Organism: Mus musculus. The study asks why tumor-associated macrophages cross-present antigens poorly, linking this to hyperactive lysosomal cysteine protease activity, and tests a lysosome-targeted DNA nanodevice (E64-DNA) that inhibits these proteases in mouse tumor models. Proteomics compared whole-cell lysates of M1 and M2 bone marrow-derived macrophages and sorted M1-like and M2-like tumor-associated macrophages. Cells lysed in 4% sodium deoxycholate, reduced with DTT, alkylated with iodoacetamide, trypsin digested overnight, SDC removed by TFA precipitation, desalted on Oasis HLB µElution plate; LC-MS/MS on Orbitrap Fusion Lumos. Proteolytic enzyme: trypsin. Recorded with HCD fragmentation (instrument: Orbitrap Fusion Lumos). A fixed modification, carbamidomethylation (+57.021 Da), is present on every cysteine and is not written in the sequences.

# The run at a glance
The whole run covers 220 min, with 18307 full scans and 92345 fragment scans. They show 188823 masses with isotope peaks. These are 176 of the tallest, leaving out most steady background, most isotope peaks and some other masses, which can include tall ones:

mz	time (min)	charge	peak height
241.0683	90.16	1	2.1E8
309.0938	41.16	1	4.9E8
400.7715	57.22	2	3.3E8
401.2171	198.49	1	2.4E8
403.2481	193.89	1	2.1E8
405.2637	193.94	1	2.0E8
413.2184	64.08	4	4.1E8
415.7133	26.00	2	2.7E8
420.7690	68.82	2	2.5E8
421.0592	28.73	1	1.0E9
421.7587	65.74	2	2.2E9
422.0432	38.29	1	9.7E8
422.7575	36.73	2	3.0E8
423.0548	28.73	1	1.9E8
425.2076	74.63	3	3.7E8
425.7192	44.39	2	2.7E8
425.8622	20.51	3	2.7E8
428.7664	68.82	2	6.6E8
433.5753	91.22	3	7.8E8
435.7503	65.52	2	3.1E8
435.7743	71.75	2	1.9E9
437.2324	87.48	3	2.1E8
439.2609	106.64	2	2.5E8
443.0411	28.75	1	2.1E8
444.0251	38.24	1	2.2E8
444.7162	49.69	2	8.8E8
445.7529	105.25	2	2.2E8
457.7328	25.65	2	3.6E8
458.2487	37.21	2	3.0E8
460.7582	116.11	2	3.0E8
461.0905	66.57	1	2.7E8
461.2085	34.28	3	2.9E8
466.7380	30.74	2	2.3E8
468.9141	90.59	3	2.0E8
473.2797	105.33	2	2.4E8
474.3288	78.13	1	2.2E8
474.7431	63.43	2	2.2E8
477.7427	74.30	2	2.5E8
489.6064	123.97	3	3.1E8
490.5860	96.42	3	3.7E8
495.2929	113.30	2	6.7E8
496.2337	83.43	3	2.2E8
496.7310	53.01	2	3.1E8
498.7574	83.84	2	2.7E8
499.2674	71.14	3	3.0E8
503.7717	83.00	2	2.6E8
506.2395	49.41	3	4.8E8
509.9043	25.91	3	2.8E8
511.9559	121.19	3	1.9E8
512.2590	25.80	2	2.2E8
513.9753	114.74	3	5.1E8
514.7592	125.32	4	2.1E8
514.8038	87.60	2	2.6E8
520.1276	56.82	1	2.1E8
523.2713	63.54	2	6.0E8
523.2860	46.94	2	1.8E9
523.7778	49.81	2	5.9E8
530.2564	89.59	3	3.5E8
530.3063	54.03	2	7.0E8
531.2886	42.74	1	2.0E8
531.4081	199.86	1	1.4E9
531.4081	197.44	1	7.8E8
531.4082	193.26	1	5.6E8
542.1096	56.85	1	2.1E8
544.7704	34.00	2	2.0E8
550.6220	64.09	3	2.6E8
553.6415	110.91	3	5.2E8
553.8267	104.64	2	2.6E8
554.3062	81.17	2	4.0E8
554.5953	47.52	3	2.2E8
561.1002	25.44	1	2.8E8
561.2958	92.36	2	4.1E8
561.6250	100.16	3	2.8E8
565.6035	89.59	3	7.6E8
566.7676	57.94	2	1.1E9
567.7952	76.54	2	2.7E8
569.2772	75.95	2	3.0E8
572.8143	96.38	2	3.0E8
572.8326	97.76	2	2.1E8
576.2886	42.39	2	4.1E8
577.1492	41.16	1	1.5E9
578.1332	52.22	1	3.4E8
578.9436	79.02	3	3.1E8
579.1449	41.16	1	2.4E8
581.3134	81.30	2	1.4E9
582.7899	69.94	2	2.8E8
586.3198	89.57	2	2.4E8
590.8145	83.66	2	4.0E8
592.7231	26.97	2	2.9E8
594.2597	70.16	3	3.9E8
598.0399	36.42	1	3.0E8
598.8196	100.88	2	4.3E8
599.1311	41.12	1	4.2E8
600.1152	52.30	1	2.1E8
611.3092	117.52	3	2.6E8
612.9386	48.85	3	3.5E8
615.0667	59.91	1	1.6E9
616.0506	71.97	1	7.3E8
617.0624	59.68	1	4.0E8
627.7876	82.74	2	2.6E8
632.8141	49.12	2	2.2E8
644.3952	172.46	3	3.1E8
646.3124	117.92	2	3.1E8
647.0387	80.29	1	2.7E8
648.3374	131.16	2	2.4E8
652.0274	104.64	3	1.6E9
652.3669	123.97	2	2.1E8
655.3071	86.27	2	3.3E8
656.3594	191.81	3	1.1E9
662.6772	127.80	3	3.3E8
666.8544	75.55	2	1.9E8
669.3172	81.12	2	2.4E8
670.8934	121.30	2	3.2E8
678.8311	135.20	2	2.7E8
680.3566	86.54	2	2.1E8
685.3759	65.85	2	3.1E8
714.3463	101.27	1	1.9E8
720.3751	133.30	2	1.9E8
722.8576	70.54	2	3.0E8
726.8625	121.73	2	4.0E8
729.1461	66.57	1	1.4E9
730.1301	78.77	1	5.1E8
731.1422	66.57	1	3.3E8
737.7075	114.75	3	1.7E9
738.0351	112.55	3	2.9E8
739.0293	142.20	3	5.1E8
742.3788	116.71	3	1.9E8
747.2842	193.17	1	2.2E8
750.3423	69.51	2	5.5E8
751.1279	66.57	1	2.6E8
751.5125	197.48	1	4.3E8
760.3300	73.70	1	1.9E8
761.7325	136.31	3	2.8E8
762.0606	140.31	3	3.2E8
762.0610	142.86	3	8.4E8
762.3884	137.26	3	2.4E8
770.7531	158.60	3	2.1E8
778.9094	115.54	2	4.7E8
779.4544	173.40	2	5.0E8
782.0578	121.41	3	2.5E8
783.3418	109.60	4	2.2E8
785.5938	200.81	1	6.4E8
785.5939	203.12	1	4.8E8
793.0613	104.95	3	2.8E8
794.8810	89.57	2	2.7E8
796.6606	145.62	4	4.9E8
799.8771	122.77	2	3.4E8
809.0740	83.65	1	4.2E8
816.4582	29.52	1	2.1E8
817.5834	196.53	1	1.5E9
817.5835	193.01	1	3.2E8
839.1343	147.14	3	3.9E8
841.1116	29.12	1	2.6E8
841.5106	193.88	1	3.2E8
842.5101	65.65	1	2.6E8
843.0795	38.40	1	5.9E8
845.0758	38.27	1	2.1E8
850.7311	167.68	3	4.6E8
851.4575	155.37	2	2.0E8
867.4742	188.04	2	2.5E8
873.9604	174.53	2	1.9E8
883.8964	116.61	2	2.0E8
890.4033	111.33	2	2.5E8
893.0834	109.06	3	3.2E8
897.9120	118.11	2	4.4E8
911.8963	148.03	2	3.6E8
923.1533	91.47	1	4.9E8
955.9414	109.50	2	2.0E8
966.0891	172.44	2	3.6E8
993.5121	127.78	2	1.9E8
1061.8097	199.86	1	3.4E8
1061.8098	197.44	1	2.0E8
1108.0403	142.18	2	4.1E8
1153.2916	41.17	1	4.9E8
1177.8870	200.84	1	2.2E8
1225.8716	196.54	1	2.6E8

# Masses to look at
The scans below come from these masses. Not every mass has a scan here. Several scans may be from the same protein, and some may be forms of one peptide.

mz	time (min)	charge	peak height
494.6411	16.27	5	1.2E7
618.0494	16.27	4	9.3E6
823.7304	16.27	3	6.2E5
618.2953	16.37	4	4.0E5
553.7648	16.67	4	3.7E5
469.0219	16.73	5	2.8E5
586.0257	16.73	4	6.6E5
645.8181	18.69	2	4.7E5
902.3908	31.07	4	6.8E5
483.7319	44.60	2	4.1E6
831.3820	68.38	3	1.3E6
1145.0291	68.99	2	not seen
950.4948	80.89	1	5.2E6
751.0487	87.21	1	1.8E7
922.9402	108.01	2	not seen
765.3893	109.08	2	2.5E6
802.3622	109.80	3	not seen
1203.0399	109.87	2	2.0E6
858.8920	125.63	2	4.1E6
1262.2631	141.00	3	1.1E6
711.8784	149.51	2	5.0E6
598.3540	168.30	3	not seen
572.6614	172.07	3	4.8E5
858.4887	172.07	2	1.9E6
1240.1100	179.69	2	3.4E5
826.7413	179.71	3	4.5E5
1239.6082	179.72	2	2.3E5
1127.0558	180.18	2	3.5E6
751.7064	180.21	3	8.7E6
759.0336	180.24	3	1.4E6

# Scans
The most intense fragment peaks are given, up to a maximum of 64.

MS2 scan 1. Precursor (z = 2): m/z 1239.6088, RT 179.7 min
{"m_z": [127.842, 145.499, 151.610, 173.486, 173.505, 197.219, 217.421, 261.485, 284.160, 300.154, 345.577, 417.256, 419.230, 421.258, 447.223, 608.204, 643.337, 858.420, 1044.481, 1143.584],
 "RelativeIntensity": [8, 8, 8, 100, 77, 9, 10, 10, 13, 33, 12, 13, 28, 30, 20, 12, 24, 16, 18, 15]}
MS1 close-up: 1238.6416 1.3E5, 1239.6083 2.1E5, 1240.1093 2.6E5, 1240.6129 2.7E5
Candidate peptides:
- VEAFPVSQGEVN(+0.98)GTDCLTLSAIGI | 75%
- another sequence or form | 25%
Interpreted peaks: int(PVS) 284.160; b3 300.154; b4 447.223; b6 643.337; b8 858.420; b10 1044.481; b11 1143.584

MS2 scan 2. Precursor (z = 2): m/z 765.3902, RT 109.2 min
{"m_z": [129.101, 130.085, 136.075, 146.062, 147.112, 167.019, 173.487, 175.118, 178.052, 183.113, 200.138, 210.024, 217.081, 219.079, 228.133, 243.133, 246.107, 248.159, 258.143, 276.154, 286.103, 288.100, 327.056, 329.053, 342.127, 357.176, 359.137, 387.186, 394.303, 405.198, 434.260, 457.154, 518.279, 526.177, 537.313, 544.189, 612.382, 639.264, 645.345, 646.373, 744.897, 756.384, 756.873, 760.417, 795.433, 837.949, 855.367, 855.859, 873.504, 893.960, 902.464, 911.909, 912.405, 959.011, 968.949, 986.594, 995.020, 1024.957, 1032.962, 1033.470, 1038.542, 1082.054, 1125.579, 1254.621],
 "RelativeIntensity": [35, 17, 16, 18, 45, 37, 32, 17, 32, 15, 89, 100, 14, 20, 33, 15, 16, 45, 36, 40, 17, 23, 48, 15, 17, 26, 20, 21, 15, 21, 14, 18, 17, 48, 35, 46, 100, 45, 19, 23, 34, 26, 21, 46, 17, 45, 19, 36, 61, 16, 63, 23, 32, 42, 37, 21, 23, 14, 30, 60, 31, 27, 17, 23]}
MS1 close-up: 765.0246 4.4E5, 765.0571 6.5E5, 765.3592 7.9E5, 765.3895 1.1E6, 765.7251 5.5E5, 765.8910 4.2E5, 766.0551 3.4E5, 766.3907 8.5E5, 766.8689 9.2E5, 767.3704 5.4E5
Candidate peptides:
- (-17.03)-QETDSLLNKIEEK | 99%
Interpreted peaks: y1-H2O 129.101; y1-NH3 130.085; y1 147.112; y2-H2O 258.143; y2 276.154; b3 342.127; y3-H2O 387.186; y3 405.198; b4 457.154; y4 518.279; b5-H2O 526.177; y9++ 537.313; b5 544.189; b6-H2O 639.264; y11++ 645.345; y5 646.373; precursor-H2O++ 756.384; precursor-NH3++ 756.873; y6 760.417; y7 873.504; y8 986.594; b10 1125.579; b11 1254.621

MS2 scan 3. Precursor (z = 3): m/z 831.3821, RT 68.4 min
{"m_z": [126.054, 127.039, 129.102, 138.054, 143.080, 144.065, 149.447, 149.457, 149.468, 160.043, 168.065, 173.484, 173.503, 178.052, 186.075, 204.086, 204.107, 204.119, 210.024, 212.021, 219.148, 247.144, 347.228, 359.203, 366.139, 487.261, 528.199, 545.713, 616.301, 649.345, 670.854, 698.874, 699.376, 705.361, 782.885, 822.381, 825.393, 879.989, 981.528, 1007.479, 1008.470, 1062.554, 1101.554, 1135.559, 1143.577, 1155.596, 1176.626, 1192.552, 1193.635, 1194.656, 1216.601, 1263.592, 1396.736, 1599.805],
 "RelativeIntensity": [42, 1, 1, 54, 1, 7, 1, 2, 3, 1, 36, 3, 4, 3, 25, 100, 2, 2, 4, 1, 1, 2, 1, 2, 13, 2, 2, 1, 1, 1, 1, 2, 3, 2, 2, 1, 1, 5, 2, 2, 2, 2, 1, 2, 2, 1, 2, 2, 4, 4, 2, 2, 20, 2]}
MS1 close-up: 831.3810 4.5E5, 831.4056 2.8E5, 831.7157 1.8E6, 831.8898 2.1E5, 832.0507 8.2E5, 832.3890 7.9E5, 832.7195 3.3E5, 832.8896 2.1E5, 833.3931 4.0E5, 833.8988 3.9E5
Candidate peptides:
- VFGSQN(+1298.48)LTTVK | 90%
Interpreted peaks: y1-H2O 129.102; ox HexNAc fragment 138.054; ox HexNAc fragment 144.065; ox HexNAc-2H2O 168.065; ox HexNAc-H2O 186.075; ox HexNAc 204.086; a2 219.148; b2 247.144; y3 347.228; ox HexHexNAc 366.139; ox Hex2HexNAc 528.199; Y1++ 698.874; Y1++ isotope 699.376; Y0 1193.635; Y1 1396.736; Y2 1599.805

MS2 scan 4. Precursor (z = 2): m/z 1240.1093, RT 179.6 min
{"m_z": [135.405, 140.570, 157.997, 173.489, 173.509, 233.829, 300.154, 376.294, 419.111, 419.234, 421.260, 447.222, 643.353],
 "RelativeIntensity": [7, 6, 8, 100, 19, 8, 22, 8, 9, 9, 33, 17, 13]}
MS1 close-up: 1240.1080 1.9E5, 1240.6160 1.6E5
Candidate peptides:
- VEAFPVSQGEVN(+0.98)GTDCLTLSAIGI with an M+1 precursor | 55%
- another sequence or form | 45%
Interpreted peaks: b3 300.154; b4 447.222; b6 643.353

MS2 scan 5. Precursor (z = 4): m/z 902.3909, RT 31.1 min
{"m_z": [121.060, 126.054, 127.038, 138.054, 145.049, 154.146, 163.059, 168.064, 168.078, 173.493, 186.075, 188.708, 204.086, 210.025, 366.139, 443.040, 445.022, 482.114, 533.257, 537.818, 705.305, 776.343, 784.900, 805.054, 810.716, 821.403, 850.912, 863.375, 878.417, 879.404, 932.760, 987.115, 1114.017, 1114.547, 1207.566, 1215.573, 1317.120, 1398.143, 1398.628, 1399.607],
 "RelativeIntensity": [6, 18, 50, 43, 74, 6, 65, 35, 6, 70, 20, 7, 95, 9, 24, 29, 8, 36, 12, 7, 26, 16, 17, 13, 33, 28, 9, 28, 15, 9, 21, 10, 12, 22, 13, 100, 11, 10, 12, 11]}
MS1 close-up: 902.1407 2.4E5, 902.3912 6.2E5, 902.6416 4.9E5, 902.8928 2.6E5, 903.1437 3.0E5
Candidate peptides: no reliable match

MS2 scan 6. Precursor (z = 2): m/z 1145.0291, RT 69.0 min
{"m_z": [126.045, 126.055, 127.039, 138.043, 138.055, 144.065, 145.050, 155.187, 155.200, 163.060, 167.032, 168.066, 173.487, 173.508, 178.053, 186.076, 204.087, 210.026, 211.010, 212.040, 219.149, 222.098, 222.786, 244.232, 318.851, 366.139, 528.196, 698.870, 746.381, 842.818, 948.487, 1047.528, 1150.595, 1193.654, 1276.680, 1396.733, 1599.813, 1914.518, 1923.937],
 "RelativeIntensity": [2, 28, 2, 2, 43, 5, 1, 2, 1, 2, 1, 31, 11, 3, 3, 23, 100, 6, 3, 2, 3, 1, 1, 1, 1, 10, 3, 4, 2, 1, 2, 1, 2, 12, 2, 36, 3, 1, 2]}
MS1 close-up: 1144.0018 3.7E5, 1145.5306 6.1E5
Candidate peptides:
- VFGSQN(+1095.40)LTTVK | 90%
Interpreted peaks: ox HexNAc fragment 138.055; ox HexNAc fragment 144.065; ox HexNAc-2H2O 168.066; ox HexNAc-H2O 186.076; ox HexNAc 204.087; a2 219.149; ox HexHexNAc 366.139; ox Hex2HexNAc 528.196; Y1++ 698.870; b7 746.381; b9 948.487; b10 1047.528; Y0 1193.654; Y1 1396.733; Y2 1599.813; Y4 1923.937

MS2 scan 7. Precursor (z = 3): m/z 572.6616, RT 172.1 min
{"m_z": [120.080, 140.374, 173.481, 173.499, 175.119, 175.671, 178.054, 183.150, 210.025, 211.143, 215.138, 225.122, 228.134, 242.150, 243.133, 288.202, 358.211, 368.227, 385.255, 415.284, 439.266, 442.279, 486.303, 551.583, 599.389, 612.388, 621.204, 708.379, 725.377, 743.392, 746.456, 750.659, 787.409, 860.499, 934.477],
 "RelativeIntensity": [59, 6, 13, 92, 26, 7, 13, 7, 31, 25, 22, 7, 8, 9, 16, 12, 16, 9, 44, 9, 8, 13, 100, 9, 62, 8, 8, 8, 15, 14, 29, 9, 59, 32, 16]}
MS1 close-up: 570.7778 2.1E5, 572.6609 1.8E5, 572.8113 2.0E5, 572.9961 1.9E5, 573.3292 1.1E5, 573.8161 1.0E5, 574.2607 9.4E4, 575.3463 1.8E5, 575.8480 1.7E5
Candidate peptides:
- ELIQTSALNFLTPLR | 99%
Interpreted peaks: imm F 120.080; y1 175.119; int(PL-CO) 183.150; int(PL) 211.143; a2 215.138; b2-H2O 225.122; int(LN) 228.134; int(IQ) 242.150; b2 243.133; y2 288.202; y3-NH3 368.227; y3 385.255; y4 486.303; y5 599.389; b7-H2O 725.377; b7 743.392; y6 746.456; y7 860.499

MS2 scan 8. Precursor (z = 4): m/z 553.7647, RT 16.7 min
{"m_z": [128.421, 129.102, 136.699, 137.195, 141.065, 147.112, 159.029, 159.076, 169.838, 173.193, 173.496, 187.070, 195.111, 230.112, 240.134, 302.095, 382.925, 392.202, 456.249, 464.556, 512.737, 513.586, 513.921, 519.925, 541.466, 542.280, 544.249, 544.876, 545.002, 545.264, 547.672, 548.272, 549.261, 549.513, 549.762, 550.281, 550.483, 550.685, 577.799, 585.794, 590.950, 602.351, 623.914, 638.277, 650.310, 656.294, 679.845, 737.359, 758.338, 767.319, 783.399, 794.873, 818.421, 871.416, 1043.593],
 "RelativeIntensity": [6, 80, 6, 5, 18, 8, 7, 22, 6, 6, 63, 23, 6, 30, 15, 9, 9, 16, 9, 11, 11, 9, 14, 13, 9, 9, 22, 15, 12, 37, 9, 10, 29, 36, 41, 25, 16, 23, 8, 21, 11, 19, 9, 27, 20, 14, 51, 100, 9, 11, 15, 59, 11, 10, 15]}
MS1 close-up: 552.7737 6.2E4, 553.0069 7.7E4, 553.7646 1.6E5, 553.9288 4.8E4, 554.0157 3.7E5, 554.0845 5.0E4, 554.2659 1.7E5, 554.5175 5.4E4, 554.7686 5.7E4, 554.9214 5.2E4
Candidate peptides:
- EGEKPDEKESGDKPEAQKPN | 90%
Interpreted peaks: a2 159.076; b2 187.070; y2 230.112; y7++ 392.202; y8++ 456.249; b9-H2O++ 512.737; precursor-H2O++++ 549.261; precursor-NH3++++ 549.513; precursor-NH3++++ isotope 549.762; y11++ 585.794; b6-H2O 638.277; y12++ 650.310; b6 656.294; b7-H2O 767.319; y7 783.399

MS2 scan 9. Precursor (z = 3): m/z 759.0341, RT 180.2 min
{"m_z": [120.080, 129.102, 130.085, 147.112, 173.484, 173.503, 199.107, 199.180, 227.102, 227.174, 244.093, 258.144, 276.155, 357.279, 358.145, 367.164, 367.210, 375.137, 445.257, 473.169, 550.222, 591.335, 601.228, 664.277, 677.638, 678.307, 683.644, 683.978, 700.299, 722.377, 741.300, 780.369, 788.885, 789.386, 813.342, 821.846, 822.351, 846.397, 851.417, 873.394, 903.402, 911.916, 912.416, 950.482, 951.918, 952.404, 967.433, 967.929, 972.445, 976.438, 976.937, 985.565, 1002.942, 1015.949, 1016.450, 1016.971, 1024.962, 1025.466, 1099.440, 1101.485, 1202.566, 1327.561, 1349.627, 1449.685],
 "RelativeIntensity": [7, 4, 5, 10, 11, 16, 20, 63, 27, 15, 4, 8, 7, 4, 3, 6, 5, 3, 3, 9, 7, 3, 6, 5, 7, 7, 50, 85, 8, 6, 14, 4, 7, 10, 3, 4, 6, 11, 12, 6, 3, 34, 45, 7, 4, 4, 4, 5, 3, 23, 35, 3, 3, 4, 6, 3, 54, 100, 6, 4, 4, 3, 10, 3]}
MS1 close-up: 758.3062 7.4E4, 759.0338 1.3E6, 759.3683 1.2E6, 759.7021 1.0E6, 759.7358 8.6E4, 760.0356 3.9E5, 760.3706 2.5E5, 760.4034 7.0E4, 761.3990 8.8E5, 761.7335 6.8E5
Candidate peptides:
- LIPEMDQVFTEVEMTTLEK with a sodium ion in place of a proton (+21.982 Da); the site is not settled | 90%
Interpreted peaks: imm F 120.080; y1-H2O 129.102; y1-NH3 130.085; y1 147.112; a2 199.180; b2 227.174; y2-H2O 258.144; y2 276.155; int(PEM) 358.145; int(PEMD) 473.169; y5 591.335; int(PEMDQ) 601.228; y17+++ 683.644; y17+++ isotope 683.978; int(PEMDQV) 700.299; y6 722.377; y13-NH3++ 780.369; y13++ 788.885; y13++ isotope 789.386; y14++ 846.397; y7 851.417; y15-NH3++ 903.402; y15++ 911.916; y15++ isotope 912.416; y8 950.482; y16-H2O++ 967.433; y16-NH3++ 967.929; y16++ 976.438; y16++ isotope 976.937; y17-H2O++ 1015.949; y17-NH3++ 1016.450; y17++ 1024.962; y17++ isotope 1025.466; y10 1202.566; y11 1349.627

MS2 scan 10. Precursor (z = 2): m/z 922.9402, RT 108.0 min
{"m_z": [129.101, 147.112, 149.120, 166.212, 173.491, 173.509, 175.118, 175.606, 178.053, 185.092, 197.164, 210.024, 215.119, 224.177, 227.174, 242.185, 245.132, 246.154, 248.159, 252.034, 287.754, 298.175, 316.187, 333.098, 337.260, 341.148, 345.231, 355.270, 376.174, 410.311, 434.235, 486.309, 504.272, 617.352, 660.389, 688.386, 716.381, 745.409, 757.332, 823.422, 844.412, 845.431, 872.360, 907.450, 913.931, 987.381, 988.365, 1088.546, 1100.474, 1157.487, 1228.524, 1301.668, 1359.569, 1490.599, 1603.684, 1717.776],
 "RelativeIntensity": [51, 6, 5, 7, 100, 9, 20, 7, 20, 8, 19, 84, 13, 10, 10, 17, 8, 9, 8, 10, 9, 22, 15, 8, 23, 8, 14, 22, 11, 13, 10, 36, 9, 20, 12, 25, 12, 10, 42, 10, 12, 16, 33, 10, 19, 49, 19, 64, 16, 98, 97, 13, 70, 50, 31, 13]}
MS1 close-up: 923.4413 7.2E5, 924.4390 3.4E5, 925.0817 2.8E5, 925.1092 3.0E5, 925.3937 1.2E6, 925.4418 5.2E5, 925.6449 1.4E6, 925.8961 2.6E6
Candidate peptides:
- KLLMMAGIDDCYTSAR | 99%
Interpreted peaks: y1 175.118; b2-H2O 224.177; int(LL) 227.174; b2 242.185; int(LM) 245.132; y2 246.154; b3-H2O 337.260; b3 355.270; int(LMM) 376.174; y4 434.235; b4 486.309; b5 617.352; a6 660.389; b6 688.386; b7 745.409; y6 757.332; y7 872.360; precursor-H2O++ 913.931; y8 987.381; b10 1088.546; y9 1100.474; y10 1157.487; y11 1228.524; y12 1359.569; y13 1490.599; y14 1603.684

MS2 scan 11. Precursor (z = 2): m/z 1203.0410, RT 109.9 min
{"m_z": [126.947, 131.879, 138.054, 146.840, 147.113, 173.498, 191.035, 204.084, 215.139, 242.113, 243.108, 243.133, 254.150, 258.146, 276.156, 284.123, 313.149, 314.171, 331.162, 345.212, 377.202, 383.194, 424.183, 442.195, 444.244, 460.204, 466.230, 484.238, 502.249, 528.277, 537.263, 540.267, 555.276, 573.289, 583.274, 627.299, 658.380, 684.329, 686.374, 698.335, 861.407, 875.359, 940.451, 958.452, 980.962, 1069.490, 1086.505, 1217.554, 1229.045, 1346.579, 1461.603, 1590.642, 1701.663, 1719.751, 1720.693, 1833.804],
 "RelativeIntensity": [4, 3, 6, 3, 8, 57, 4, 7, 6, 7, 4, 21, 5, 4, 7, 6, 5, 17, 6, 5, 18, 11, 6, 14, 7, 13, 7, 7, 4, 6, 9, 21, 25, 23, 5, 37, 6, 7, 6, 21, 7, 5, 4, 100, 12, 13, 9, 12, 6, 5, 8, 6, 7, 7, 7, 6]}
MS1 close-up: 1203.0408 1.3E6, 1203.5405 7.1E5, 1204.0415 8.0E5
Candidate peptides:
- LEATSAIEEDEMQPYASYTEK | 99%
Interpreted peaks: y1 147.113; a2 215.139; b2 243.133; y2-H2O 258.146; y2 276.156; b3 314.171; int(ATSA) 331.162; y3 377.202; b5-H2O 484.238; b5 502.249; y4 540.267; b6-H2O 555.276; b6 573.289; y5 627.299; a7 658.380; b7 686.374; y6 698.335; y7 861.407; y8-H2O 940.451; y8 958.452; y9-NH3 1069.490; y9 1086.505; y10 1217.554; y11 1346.579; y12 1461.603; y13 1590.642; y14-H2O 1701.663

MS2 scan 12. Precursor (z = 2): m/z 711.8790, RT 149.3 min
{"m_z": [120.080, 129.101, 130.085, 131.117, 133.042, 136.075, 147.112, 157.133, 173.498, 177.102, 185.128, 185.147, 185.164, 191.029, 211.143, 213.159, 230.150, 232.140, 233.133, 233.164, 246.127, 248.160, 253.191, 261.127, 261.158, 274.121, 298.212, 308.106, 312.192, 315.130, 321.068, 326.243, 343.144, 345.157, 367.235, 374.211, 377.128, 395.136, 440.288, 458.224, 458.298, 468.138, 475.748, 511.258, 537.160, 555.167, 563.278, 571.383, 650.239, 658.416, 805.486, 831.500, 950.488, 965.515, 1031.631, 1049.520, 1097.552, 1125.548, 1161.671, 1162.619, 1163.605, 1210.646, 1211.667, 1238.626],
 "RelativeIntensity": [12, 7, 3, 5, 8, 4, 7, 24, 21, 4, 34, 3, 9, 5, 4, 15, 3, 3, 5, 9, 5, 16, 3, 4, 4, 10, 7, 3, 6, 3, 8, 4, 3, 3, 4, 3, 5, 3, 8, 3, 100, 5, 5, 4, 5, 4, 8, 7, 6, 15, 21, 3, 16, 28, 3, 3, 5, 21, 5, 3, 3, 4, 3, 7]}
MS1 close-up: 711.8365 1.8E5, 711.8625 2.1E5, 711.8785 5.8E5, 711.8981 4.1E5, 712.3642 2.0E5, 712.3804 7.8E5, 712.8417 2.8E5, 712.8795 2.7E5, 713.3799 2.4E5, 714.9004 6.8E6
Candidate peptides:
- ALLCCFSIPLTK | 99%
Interpreted peaks: imm F 120.080; y1-H2O 129.101; y1-NH3 130.085; imm C(cam) 133.042; y1 147.112; a2 157.133; b2 185.128; int(IP) 211.143; y2-H2O 230.150; int(LC-CO) 246.127; y2 248.160; int(LC) 274.121; b3 298.212; int(CF) 308.106; int(PLT) 312.192; int(CC) 321.068; int(CFS-H2O) 377.128; int(CFS) 395.136; y4-H2O 440.288; y4 458.298; int(CCF) 468.138; int(CCFS) 555.167; y9++ 563.278; y5 571.383; y6 658.416; y7 805.486; y8 965.515; y9 1125.548; y10 1238.626

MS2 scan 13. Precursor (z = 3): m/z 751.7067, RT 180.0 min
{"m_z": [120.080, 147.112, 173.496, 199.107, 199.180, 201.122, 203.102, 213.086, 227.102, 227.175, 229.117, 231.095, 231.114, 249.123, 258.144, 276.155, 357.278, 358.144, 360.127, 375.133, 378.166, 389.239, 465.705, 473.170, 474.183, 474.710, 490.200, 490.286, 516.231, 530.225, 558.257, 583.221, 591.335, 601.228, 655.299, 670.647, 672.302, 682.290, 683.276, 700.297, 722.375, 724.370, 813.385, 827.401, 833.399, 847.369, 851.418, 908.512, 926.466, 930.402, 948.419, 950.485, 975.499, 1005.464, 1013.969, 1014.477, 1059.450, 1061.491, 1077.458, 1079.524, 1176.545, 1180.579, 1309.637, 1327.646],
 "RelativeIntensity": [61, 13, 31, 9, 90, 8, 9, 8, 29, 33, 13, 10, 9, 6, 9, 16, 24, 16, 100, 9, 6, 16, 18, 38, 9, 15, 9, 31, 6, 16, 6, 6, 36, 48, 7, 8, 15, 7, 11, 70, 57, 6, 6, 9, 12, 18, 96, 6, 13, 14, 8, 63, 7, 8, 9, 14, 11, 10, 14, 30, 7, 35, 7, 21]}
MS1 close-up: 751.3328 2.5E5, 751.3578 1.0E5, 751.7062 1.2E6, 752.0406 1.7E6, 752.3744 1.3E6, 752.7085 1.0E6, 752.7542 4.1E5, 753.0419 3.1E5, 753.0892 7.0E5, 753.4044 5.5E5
Against scan 9, this peptide measures about 21.98 Da lighter. Recurring here: scan 9's b2, y1, y2, y5, y6, y7 and y8. Shifted by that mass, divided by the ion's charge: scan 9's y10 to 1180.579, y11 to 1327.646, y17++ to 1013.969.
Candidate peptides:
- LIPEMDQVFTEVEMTTLEK | 99%
Interpreted peaks: imm F 120.080; y1 147.112; int(PE-CO) 199.107; a2 199.180; int(EV-CO) 201.122; int(TT) 203.102; int(TE-H2O) 213.086; int(PE) 227.102; b2 227.175; int(EV) 229.117; int(TE) 231.095; int(FT-H2O) 231.114; int(FT) 249.123; y2-H2O 258.144; y2 276.155; int(PEM) 358.144; int(MDQ) 375.133; int(FTE) 378.166; y3 389.239; int(PEMD) 473.170; y4 490.286; y5 591.335; int(PEMDQ) 601.228; int(PEMDQV) 700.297; y6 722.375; b7 827.401; y7-H2O 833.399; y7 851.418; b8 926.466; y8 950.485; y17-NH3++ 1005.464; y17++ 1013.969; y17++ isotope 1014.477; y9 1079.524; y10 1180.579; y11-H2O 1309.637; y11 1327.646

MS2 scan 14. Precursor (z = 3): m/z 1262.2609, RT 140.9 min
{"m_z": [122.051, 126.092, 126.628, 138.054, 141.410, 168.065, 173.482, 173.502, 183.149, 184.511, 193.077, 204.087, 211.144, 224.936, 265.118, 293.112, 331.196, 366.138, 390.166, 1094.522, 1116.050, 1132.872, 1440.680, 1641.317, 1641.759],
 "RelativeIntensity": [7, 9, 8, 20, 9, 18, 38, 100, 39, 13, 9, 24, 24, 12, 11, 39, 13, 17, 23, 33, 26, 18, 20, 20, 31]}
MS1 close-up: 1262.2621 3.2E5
Candidate peptides: no confident match

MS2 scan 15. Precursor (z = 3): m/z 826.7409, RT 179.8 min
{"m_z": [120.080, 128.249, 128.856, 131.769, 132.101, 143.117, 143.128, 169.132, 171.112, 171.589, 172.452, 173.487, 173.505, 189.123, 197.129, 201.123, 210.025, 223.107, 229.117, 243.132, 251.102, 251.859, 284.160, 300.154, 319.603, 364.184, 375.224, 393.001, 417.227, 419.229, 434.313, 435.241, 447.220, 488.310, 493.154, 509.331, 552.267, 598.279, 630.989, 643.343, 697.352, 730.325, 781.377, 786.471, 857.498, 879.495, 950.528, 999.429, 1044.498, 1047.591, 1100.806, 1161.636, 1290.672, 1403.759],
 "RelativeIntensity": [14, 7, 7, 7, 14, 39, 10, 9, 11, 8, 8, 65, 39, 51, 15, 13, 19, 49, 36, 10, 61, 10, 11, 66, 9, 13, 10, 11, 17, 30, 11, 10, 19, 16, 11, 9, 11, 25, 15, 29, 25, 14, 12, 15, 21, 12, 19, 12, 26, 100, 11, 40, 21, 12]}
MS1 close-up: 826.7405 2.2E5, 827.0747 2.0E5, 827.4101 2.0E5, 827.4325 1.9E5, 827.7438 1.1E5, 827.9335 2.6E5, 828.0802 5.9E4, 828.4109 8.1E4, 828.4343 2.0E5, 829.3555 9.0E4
Candidate peptides:
- VEAFPVSQGEVN(+0.98)GTDCLTLSAIGI | 90%
Interpreted peaks: imm F 120.080; y1 132.101; y2-H2O 171.112; y2 189.123; a2 201.123; b2 229.117; int(PVS) 284.160; b3 300.154; a4 419.229; b4 447.220; int(PVSQGE) 598.279; b6 643.343; b10 1044.498

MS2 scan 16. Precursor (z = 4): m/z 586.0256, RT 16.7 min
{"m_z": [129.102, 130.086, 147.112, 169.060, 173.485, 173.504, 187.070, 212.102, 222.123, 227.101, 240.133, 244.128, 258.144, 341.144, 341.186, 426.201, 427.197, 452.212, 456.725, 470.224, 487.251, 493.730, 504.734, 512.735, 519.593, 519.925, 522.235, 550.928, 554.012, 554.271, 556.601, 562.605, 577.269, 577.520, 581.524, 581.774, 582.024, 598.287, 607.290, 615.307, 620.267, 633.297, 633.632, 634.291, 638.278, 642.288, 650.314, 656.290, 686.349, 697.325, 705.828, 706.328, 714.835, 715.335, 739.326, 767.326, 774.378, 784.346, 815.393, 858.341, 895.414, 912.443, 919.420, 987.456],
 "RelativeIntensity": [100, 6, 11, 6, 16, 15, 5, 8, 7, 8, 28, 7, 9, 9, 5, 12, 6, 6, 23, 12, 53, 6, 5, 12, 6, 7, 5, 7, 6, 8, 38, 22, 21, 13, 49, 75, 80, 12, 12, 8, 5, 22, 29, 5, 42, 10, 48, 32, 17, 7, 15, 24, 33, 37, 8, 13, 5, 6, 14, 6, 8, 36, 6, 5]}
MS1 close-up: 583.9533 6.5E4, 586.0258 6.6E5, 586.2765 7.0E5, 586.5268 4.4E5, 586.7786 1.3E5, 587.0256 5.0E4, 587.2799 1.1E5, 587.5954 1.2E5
Relative to scan 8, this peptide measures about 129.04 Da heavier. The peaks in common include scan 8's b2 and b6. Moved by the same mass, divided by the ion's charge: that scan's y7 to 912.443 (y8 here), y7++ to 456.725 (y8++ here), y11++ to 650.314 (y12++ here), y12++ to 714.835 (y13++ here).
Candidate peptides:
- EGEKPDEKESGDKPEAQKPNE | 99%
Interpreted peaks: b2-H2O 169.060; b2 187.070; int(PN) 212.102; int(PE) 227.101; int(EK-H2O) 240.133; y4++ 244.128; int(EK) 258.144; y3-H2O 341.144; b4-H2O 426.201; y8++ 456.725; y4-NH3 470.224; y4 487.251; b9-H2O++ 512.735; y14+++ 519.593; y14+++ isotope 519.925; y15+++ 562.605; precursor-H2O++++ 581.524; precursor-NH3++++ 581.774; precursor-NH3++++ isotope 582.024; y5-NH3 598.287; y5 615.307; y17+++ 633.297; y17+++ isotope 633.632; b6-H2O 638.278; y12++ 650.314; b6 656.290; y6 686.349; y13-H2O++ 705.828; b13-H2O++ 706.328; y13++ 714.835; b13++ 715.335; b7-H2O 767.326; y7 815.393; b8-H2O 895.414; y8 912.443; b17-NH3++ 919.420

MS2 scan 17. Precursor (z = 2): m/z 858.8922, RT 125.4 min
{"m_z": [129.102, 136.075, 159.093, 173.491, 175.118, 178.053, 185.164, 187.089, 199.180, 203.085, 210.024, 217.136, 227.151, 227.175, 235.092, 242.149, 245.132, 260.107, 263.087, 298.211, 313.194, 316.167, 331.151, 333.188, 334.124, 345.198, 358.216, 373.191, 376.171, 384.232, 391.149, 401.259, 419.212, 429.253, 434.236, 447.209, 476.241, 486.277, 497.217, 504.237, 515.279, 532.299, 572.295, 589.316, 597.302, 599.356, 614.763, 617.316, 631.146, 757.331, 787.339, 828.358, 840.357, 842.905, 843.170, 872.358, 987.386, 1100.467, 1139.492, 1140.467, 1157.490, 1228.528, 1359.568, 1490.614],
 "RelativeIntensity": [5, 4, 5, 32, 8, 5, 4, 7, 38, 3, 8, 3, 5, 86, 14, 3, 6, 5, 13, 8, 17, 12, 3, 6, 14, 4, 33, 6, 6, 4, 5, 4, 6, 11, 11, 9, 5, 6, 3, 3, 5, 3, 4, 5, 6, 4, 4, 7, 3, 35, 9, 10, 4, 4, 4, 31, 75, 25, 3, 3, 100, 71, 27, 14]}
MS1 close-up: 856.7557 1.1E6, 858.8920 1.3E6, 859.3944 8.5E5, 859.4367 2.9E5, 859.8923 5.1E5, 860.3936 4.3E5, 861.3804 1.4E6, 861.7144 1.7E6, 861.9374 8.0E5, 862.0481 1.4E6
Against scan 10, the neutral mass is about 128.10 Da lighter. Shared peaks include scan 10's y6, y7, y8, y9, y10, y11, y12 and y13. Moved by the same mass: that scan's b3 to 227.175 (b2 here), b4 to 358.216 (b3 here), b7 to 617.316 (b6 here).
Candidate peptides:
- LLMMAGIDDCYTSAR | 99%
Interpreted peaks: imm Y 136.075; y1 175.118; a2 199.180; int(MA) 203.085; int(LM-CO) 217.136; b2 227.175; int(MM-CO) 235.092; int(AGI) 242.149; int(LM) 245.132; int(MAG) 260.107; int(MM) 263.087; y3 333.188; int(MMA) 334.124; b3 358.216; int(MAGI) 373.191; int(LMM) 376.171; int(MMAG) 391.149; y4 434.236; int(LMMA) 447.209; y5 597.302; y11++ 614.763; b6 617.316; y6 757.331; y7 872.358; y8 987.386; y9 1100.467; y10-NH3 1140.467; y10 1157.490; y11 1228.528; y12 1359.568; y13 1490.614

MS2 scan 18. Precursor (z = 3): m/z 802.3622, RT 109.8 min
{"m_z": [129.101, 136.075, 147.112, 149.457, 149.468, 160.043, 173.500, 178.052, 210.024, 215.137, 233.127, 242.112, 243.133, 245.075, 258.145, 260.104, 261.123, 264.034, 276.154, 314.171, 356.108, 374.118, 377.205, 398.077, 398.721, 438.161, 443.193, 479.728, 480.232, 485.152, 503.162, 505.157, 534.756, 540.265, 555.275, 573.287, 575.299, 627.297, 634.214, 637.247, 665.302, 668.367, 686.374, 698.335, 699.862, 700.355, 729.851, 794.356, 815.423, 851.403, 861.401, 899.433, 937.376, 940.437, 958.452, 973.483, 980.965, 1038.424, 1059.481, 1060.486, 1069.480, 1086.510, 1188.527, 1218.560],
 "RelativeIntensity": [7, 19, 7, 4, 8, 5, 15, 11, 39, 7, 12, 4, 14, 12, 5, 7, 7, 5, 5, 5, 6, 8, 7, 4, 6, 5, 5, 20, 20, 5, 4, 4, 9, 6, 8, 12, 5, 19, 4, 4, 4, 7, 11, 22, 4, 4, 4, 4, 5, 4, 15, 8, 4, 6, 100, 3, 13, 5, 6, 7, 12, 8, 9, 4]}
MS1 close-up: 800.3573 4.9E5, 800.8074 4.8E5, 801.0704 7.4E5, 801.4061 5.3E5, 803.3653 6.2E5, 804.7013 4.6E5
The same neutral mass as scan 11, in a different charge state and at about the same time. Recurring here: that scan's y2, y3, y4, y5, y6, y7, y8 and y9.
Candidate peptides:
- LEATSAIEEDEMQPYASYTEK | 99%
Interpreted peaks: y1-H2O 129.101; imm Y 136.075; y1 147.112; a2 215.137; int(PY-CO) 233.127; b2 243.133; int(ED) 245.075; y2-H2O 258.145; int(MQ) 260.104; int(PY) 261.123; y2 276.154; b3 314.171; int(EED-H2O) 356.108; int(EED) 374.118; y3 377.205; y8++ 479.728; y8++ isotope 480.232; int(EEDE) 503.162; int(EDEM) 505.157; y9-H2O++ 534.756; y4 540.265; b6-H2O 555.275; b6 573.287; y5 627.297; b7-H2O 668.367; b7 686.374; y6 698.335; b8 815.423; y7 861.401; y8-H2O 940.437; y8 958.452; b10 1059.481; b10 isotope 1060.486; y9-NH3 1069.480; y9 1086.510; b11 1188.527

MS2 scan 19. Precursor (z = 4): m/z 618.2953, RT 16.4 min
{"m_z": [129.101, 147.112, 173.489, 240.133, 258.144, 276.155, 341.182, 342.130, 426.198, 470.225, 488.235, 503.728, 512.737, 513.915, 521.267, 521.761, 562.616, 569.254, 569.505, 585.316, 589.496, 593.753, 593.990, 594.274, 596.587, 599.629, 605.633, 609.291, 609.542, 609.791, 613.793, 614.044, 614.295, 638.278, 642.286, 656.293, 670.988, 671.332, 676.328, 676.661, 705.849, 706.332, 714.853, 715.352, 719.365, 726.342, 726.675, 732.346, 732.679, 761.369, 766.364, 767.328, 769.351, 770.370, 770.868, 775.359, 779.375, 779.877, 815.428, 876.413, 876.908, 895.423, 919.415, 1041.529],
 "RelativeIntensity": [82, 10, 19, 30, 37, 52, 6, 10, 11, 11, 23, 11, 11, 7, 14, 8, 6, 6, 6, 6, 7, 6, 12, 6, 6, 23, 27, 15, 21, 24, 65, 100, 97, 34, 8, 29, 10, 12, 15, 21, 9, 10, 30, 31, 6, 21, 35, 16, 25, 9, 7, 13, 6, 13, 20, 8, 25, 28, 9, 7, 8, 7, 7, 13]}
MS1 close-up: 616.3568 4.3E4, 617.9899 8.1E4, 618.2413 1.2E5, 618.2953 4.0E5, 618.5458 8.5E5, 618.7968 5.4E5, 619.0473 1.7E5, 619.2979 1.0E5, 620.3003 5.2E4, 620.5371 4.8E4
Compared with scan 16, this peptide measures about 129.08 Da heavier. Recurring here: that scan's b6. Shifted by that mass, divided by the ion's charge: that scan's y6 to 815.428 (y7 here), y8 to 1041.529 (y9 here), y8++ to 521.267 (y9++ here), y12++ to 714.853 (y13++ here), y13++ to 779.375 (y14++ here).
Candidate peptides:
- EGEKPDEKESGDKPEAQKPN(+0.98)EK | 99%
Interpreted peaks: y1-H2O 129.101; y1 147.112; y2-H2O 258.144; y2 276.155; int(KPD) 341.182; int(PDE) 342.130; b4-H2O 426.198; y4-H2O 470.225; y4 488.235; b9-H2O++ 512.737; y9++ 521.267; y15+++ 562.616; y10++ 585.316; y16+++ 605.633; precursor-H2O++++ 613.793; precursor-NH3++++ 614.044; precursor-NH3++++ isotope 614.295; b6-H2O 638.278; b6 656.293; y12++ 671.332; y18+++ 676.328; y18+++ isotope 676.661; y13-H2O++ 705.849; b13-H2O++ 706.332; y13++ 714.853; y13++ isotope 715.352; b20+++ 732.346; b20+++ isotope 732.679; b7-H2O 767.328; y14-H2O++ 770.370; y14-NH3++ 770.868; b21+++ 775.359; y14++ 779.375; y14++ isotope 779.877; y7 815.428; b8-H2O 895.423; b17-NH3++ 919.415; y9 1041.529

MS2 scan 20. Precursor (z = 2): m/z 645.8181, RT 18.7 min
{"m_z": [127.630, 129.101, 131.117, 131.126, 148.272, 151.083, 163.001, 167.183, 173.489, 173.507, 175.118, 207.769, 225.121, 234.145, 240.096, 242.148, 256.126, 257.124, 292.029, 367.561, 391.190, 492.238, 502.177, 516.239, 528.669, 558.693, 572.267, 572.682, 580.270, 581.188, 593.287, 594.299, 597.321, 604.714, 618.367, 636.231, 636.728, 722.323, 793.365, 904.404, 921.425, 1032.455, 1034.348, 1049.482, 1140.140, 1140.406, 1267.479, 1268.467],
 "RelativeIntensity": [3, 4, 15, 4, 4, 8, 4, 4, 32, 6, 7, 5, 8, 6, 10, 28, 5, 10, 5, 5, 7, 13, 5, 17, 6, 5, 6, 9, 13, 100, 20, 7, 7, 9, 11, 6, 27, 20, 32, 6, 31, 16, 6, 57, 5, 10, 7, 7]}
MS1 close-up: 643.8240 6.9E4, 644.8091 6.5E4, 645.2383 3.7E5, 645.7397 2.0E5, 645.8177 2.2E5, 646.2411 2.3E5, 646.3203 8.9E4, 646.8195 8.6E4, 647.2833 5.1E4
Candidate peptides:
- IQQQAETTSER | 99%
Interpreted peaks: y1 175.118; b2-NH3 225.121; b2 242.148; int(QQ) 257.124; y3 391.190; y4 492.238; y9-H2O++ 516.239; y10-H2O++ 580.270; y5 593.287; y6 722.323; y7 793.365; y8-NH3 904.404; y8 921.425; y9-NH3 1032.455; y9 1049.482

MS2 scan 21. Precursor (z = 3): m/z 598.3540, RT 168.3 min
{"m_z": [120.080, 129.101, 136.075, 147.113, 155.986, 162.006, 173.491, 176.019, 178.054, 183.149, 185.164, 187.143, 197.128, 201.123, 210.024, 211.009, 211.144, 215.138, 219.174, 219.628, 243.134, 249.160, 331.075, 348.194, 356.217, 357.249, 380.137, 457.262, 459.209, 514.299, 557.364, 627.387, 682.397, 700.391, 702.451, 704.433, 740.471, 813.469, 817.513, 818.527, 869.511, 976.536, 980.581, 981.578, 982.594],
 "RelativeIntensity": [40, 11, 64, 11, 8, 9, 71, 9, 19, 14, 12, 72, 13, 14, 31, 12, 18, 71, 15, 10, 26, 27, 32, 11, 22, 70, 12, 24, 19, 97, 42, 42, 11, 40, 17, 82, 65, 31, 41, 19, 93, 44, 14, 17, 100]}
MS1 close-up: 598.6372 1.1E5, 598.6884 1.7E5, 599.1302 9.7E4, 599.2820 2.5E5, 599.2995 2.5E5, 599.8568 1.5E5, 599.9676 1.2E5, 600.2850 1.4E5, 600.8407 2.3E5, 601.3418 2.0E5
Candidate peptides:
- IKSLEEIYLFSLPIK | 99%
Interpreted peaks: imm F 120.080; y1-H2O 129.101; imm Y 136.075; y1 147.113; int(LFS) 348.194; y3 357.249; int(SLEE) 459.209; y5 557.364; b6 700.391; y6 704.433; b7 813.469; y7 817.513; b8 976.536; y8 980.581
Further peaks fit a co-eluting peptide: TLLELIPELR (2+), giving b2 215.138; b4 457.262; y4 514.299; y7 869.511; y8 982.594

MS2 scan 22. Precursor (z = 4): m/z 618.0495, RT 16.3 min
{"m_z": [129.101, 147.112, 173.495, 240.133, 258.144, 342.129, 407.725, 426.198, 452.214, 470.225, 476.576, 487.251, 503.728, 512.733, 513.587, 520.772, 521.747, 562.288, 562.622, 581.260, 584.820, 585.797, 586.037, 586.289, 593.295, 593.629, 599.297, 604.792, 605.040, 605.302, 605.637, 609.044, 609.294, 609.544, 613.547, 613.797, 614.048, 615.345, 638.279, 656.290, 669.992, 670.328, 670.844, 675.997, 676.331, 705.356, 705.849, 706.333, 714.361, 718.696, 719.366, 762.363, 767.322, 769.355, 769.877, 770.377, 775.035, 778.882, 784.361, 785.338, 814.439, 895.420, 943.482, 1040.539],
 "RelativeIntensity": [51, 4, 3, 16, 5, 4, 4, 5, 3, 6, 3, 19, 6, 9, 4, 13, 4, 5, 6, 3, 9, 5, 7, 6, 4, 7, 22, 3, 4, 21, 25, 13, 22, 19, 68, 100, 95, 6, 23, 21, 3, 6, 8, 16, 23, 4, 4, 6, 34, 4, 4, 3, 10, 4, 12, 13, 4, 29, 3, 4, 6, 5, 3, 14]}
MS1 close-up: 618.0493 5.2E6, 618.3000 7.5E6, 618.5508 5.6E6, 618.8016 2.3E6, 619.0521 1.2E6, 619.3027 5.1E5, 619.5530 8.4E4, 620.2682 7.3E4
Against scan 19, this peptide measures about 0.98 Da lighter. Shared peaks include scan 19's b6 and y1. Moved by the same mass, divided by the ion's charge: scan 19's b21+++ to 775.035, y4 to 487.251, y7 to 814.439, y9 to 1040.539, y9++ to 520.772.
Candidate peptides:
- EGEKPDEKESGDKPEAQKPNEK | 99%
Interpreted peaks: y1-H2O 129.101; y1 147.112; y2-H2O 258.144; int(PDE) 342.129; y7++ 407.725; b4-H2O 426.198; y4-NH3 470.225; y13+++ 476.576; y4 487.251; b9-H2O++ 512.733; y9++ 520.772; y15+++ 562.288; y15+++ isotope 562.622; y10++ 584.820; y16+++ 605.302; y16+++ isotope 605.637; precursor-H2O++++ 613.547; precursor-NH3++++ 613.797; precursor-NH3++++ isotope 614.048; y5 615.345; b6-H2O 638.279; b6 656.290; y12++ 670.844; y18+++ 675.997; y18+++ isotope 676.331; y13-H2O++ 705.356; y13-NH3++ 705.849; y13++ 714.361; y19+++ 718.696; b7-H2O 767.322; y14-H2O++ 769.877; y14-H2O++ isotope 770.377; b21+++ 775.035; y14++ 778.882; b7 785.338; y7 814.439; b8-H2O 895.420; y8 943.482; y9 1040.539

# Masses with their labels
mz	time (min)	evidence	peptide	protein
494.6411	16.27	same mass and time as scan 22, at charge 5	EGEKPDEKESGDKPEAQKPNEK	Hyou1
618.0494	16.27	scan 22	EGEKPDEKESGDKPEAQKPNEK	Hyou1
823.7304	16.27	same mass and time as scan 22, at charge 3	EGEKPDEKESGDKPEAQKPNEK	Hyou1
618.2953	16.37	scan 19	EGEKPDEKESGDKPEAQKPN(+0.98)EK	Hyou1
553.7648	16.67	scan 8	EGEKPDEKESGDKPEAQKPN	Hyou1
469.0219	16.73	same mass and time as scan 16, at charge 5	EGEKPDEKESGDKPEAQKPNE	Hyou1
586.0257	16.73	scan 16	EGEKPDEKESGDKPEAQKPNE	Hyou1
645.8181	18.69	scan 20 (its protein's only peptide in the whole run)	IQQQAETTSER	Unc13d (rests on one peptide)
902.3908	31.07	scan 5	unassigned	-
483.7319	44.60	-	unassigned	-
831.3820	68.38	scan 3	VFGSQN(+1298.48)LTTVK	Hyou1
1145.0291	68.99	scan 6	VFGSQN(+1095.40)LTTVK	Hyou1
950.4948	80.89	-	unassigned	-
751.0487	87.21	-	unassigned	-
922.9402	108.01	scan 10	KLLMMAGIDDCYTSAR	Rps2
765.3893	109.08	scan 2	(-17.03)-QETDSLLNKIEEK	Sms
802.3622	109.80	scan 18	LEATSAIEEDEMQPYASYTEK	Cd200r1
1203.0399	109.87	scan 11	LEATSAIEEDEMQPYASYTEK	Cd200r1
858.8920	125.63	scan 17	LLMMAGIDDCYTSAR	Rps2
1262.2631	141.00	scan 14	unassigned	-
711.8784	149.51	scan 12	ALLCCFSIPLTK	Cd200r1 (or a close relative)
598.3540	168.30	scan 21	IKSLEEIYLFSLPIK	Rps2
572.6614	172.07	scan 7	ELIQTSALNFLTPLR	Sh3glb1
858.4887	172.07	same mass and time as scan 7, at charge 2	ELIQTSALNFLTPLR	Sh3glb1
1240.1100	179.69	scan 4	VEAFPVSQGEVN(+0.98)GTDCLTLSAIGI with an M+1 precursor (uncertain)	Cd200r1, if the peptide is right
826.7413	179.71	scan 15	VEAFPVSQGEVN(+0.98)GTDCLTLSAIGI	Cd200r1
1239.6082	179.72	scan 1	VEAFPVSQGEVN(+0.98)GTDCLTLSAIGI (uncertain)	Cd200r1, if the peptide is right
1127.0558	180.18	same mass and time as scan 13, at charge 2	LIPEMDQVFTEVEMTTLEK	Hyou1
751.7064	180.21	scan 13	LIPEMDQVFTEVEMTTLEK	Hyou1
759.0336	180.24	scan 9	LIPEMDQVFTEVEMTTLEK with a sodium ion in place of a proton (+21.982 Da) (unlocalised)	Hyou1

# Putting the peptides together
- Scans 3, 6, 8, 9, 13, 16, 19 and 22: 5 peptides of Hypoxia up-regulated protein 1 (Hyou1, Q9JKR6). These scans cover residues 510-520, 648-669 and 841-859 of its 999 residues.
- Scans 10, 17 and 21: 3 peptides of Small ribosomal subunit protein uS5 (Rps2, P25444). These scans cover residues 75-89 and 212-227 of its 293 residues.
- Scans 11, 12, 15 and 18: 3 peptides of Cell surface glycoprotein CD200 receptor 1 (Cd200r1, Q9ES57). These scans cover residues 55-66, 272-292 and 303-326 of its 326 residues. 1 of the peptides could also come from a close relative. Scans 1 and 4 may belong here too.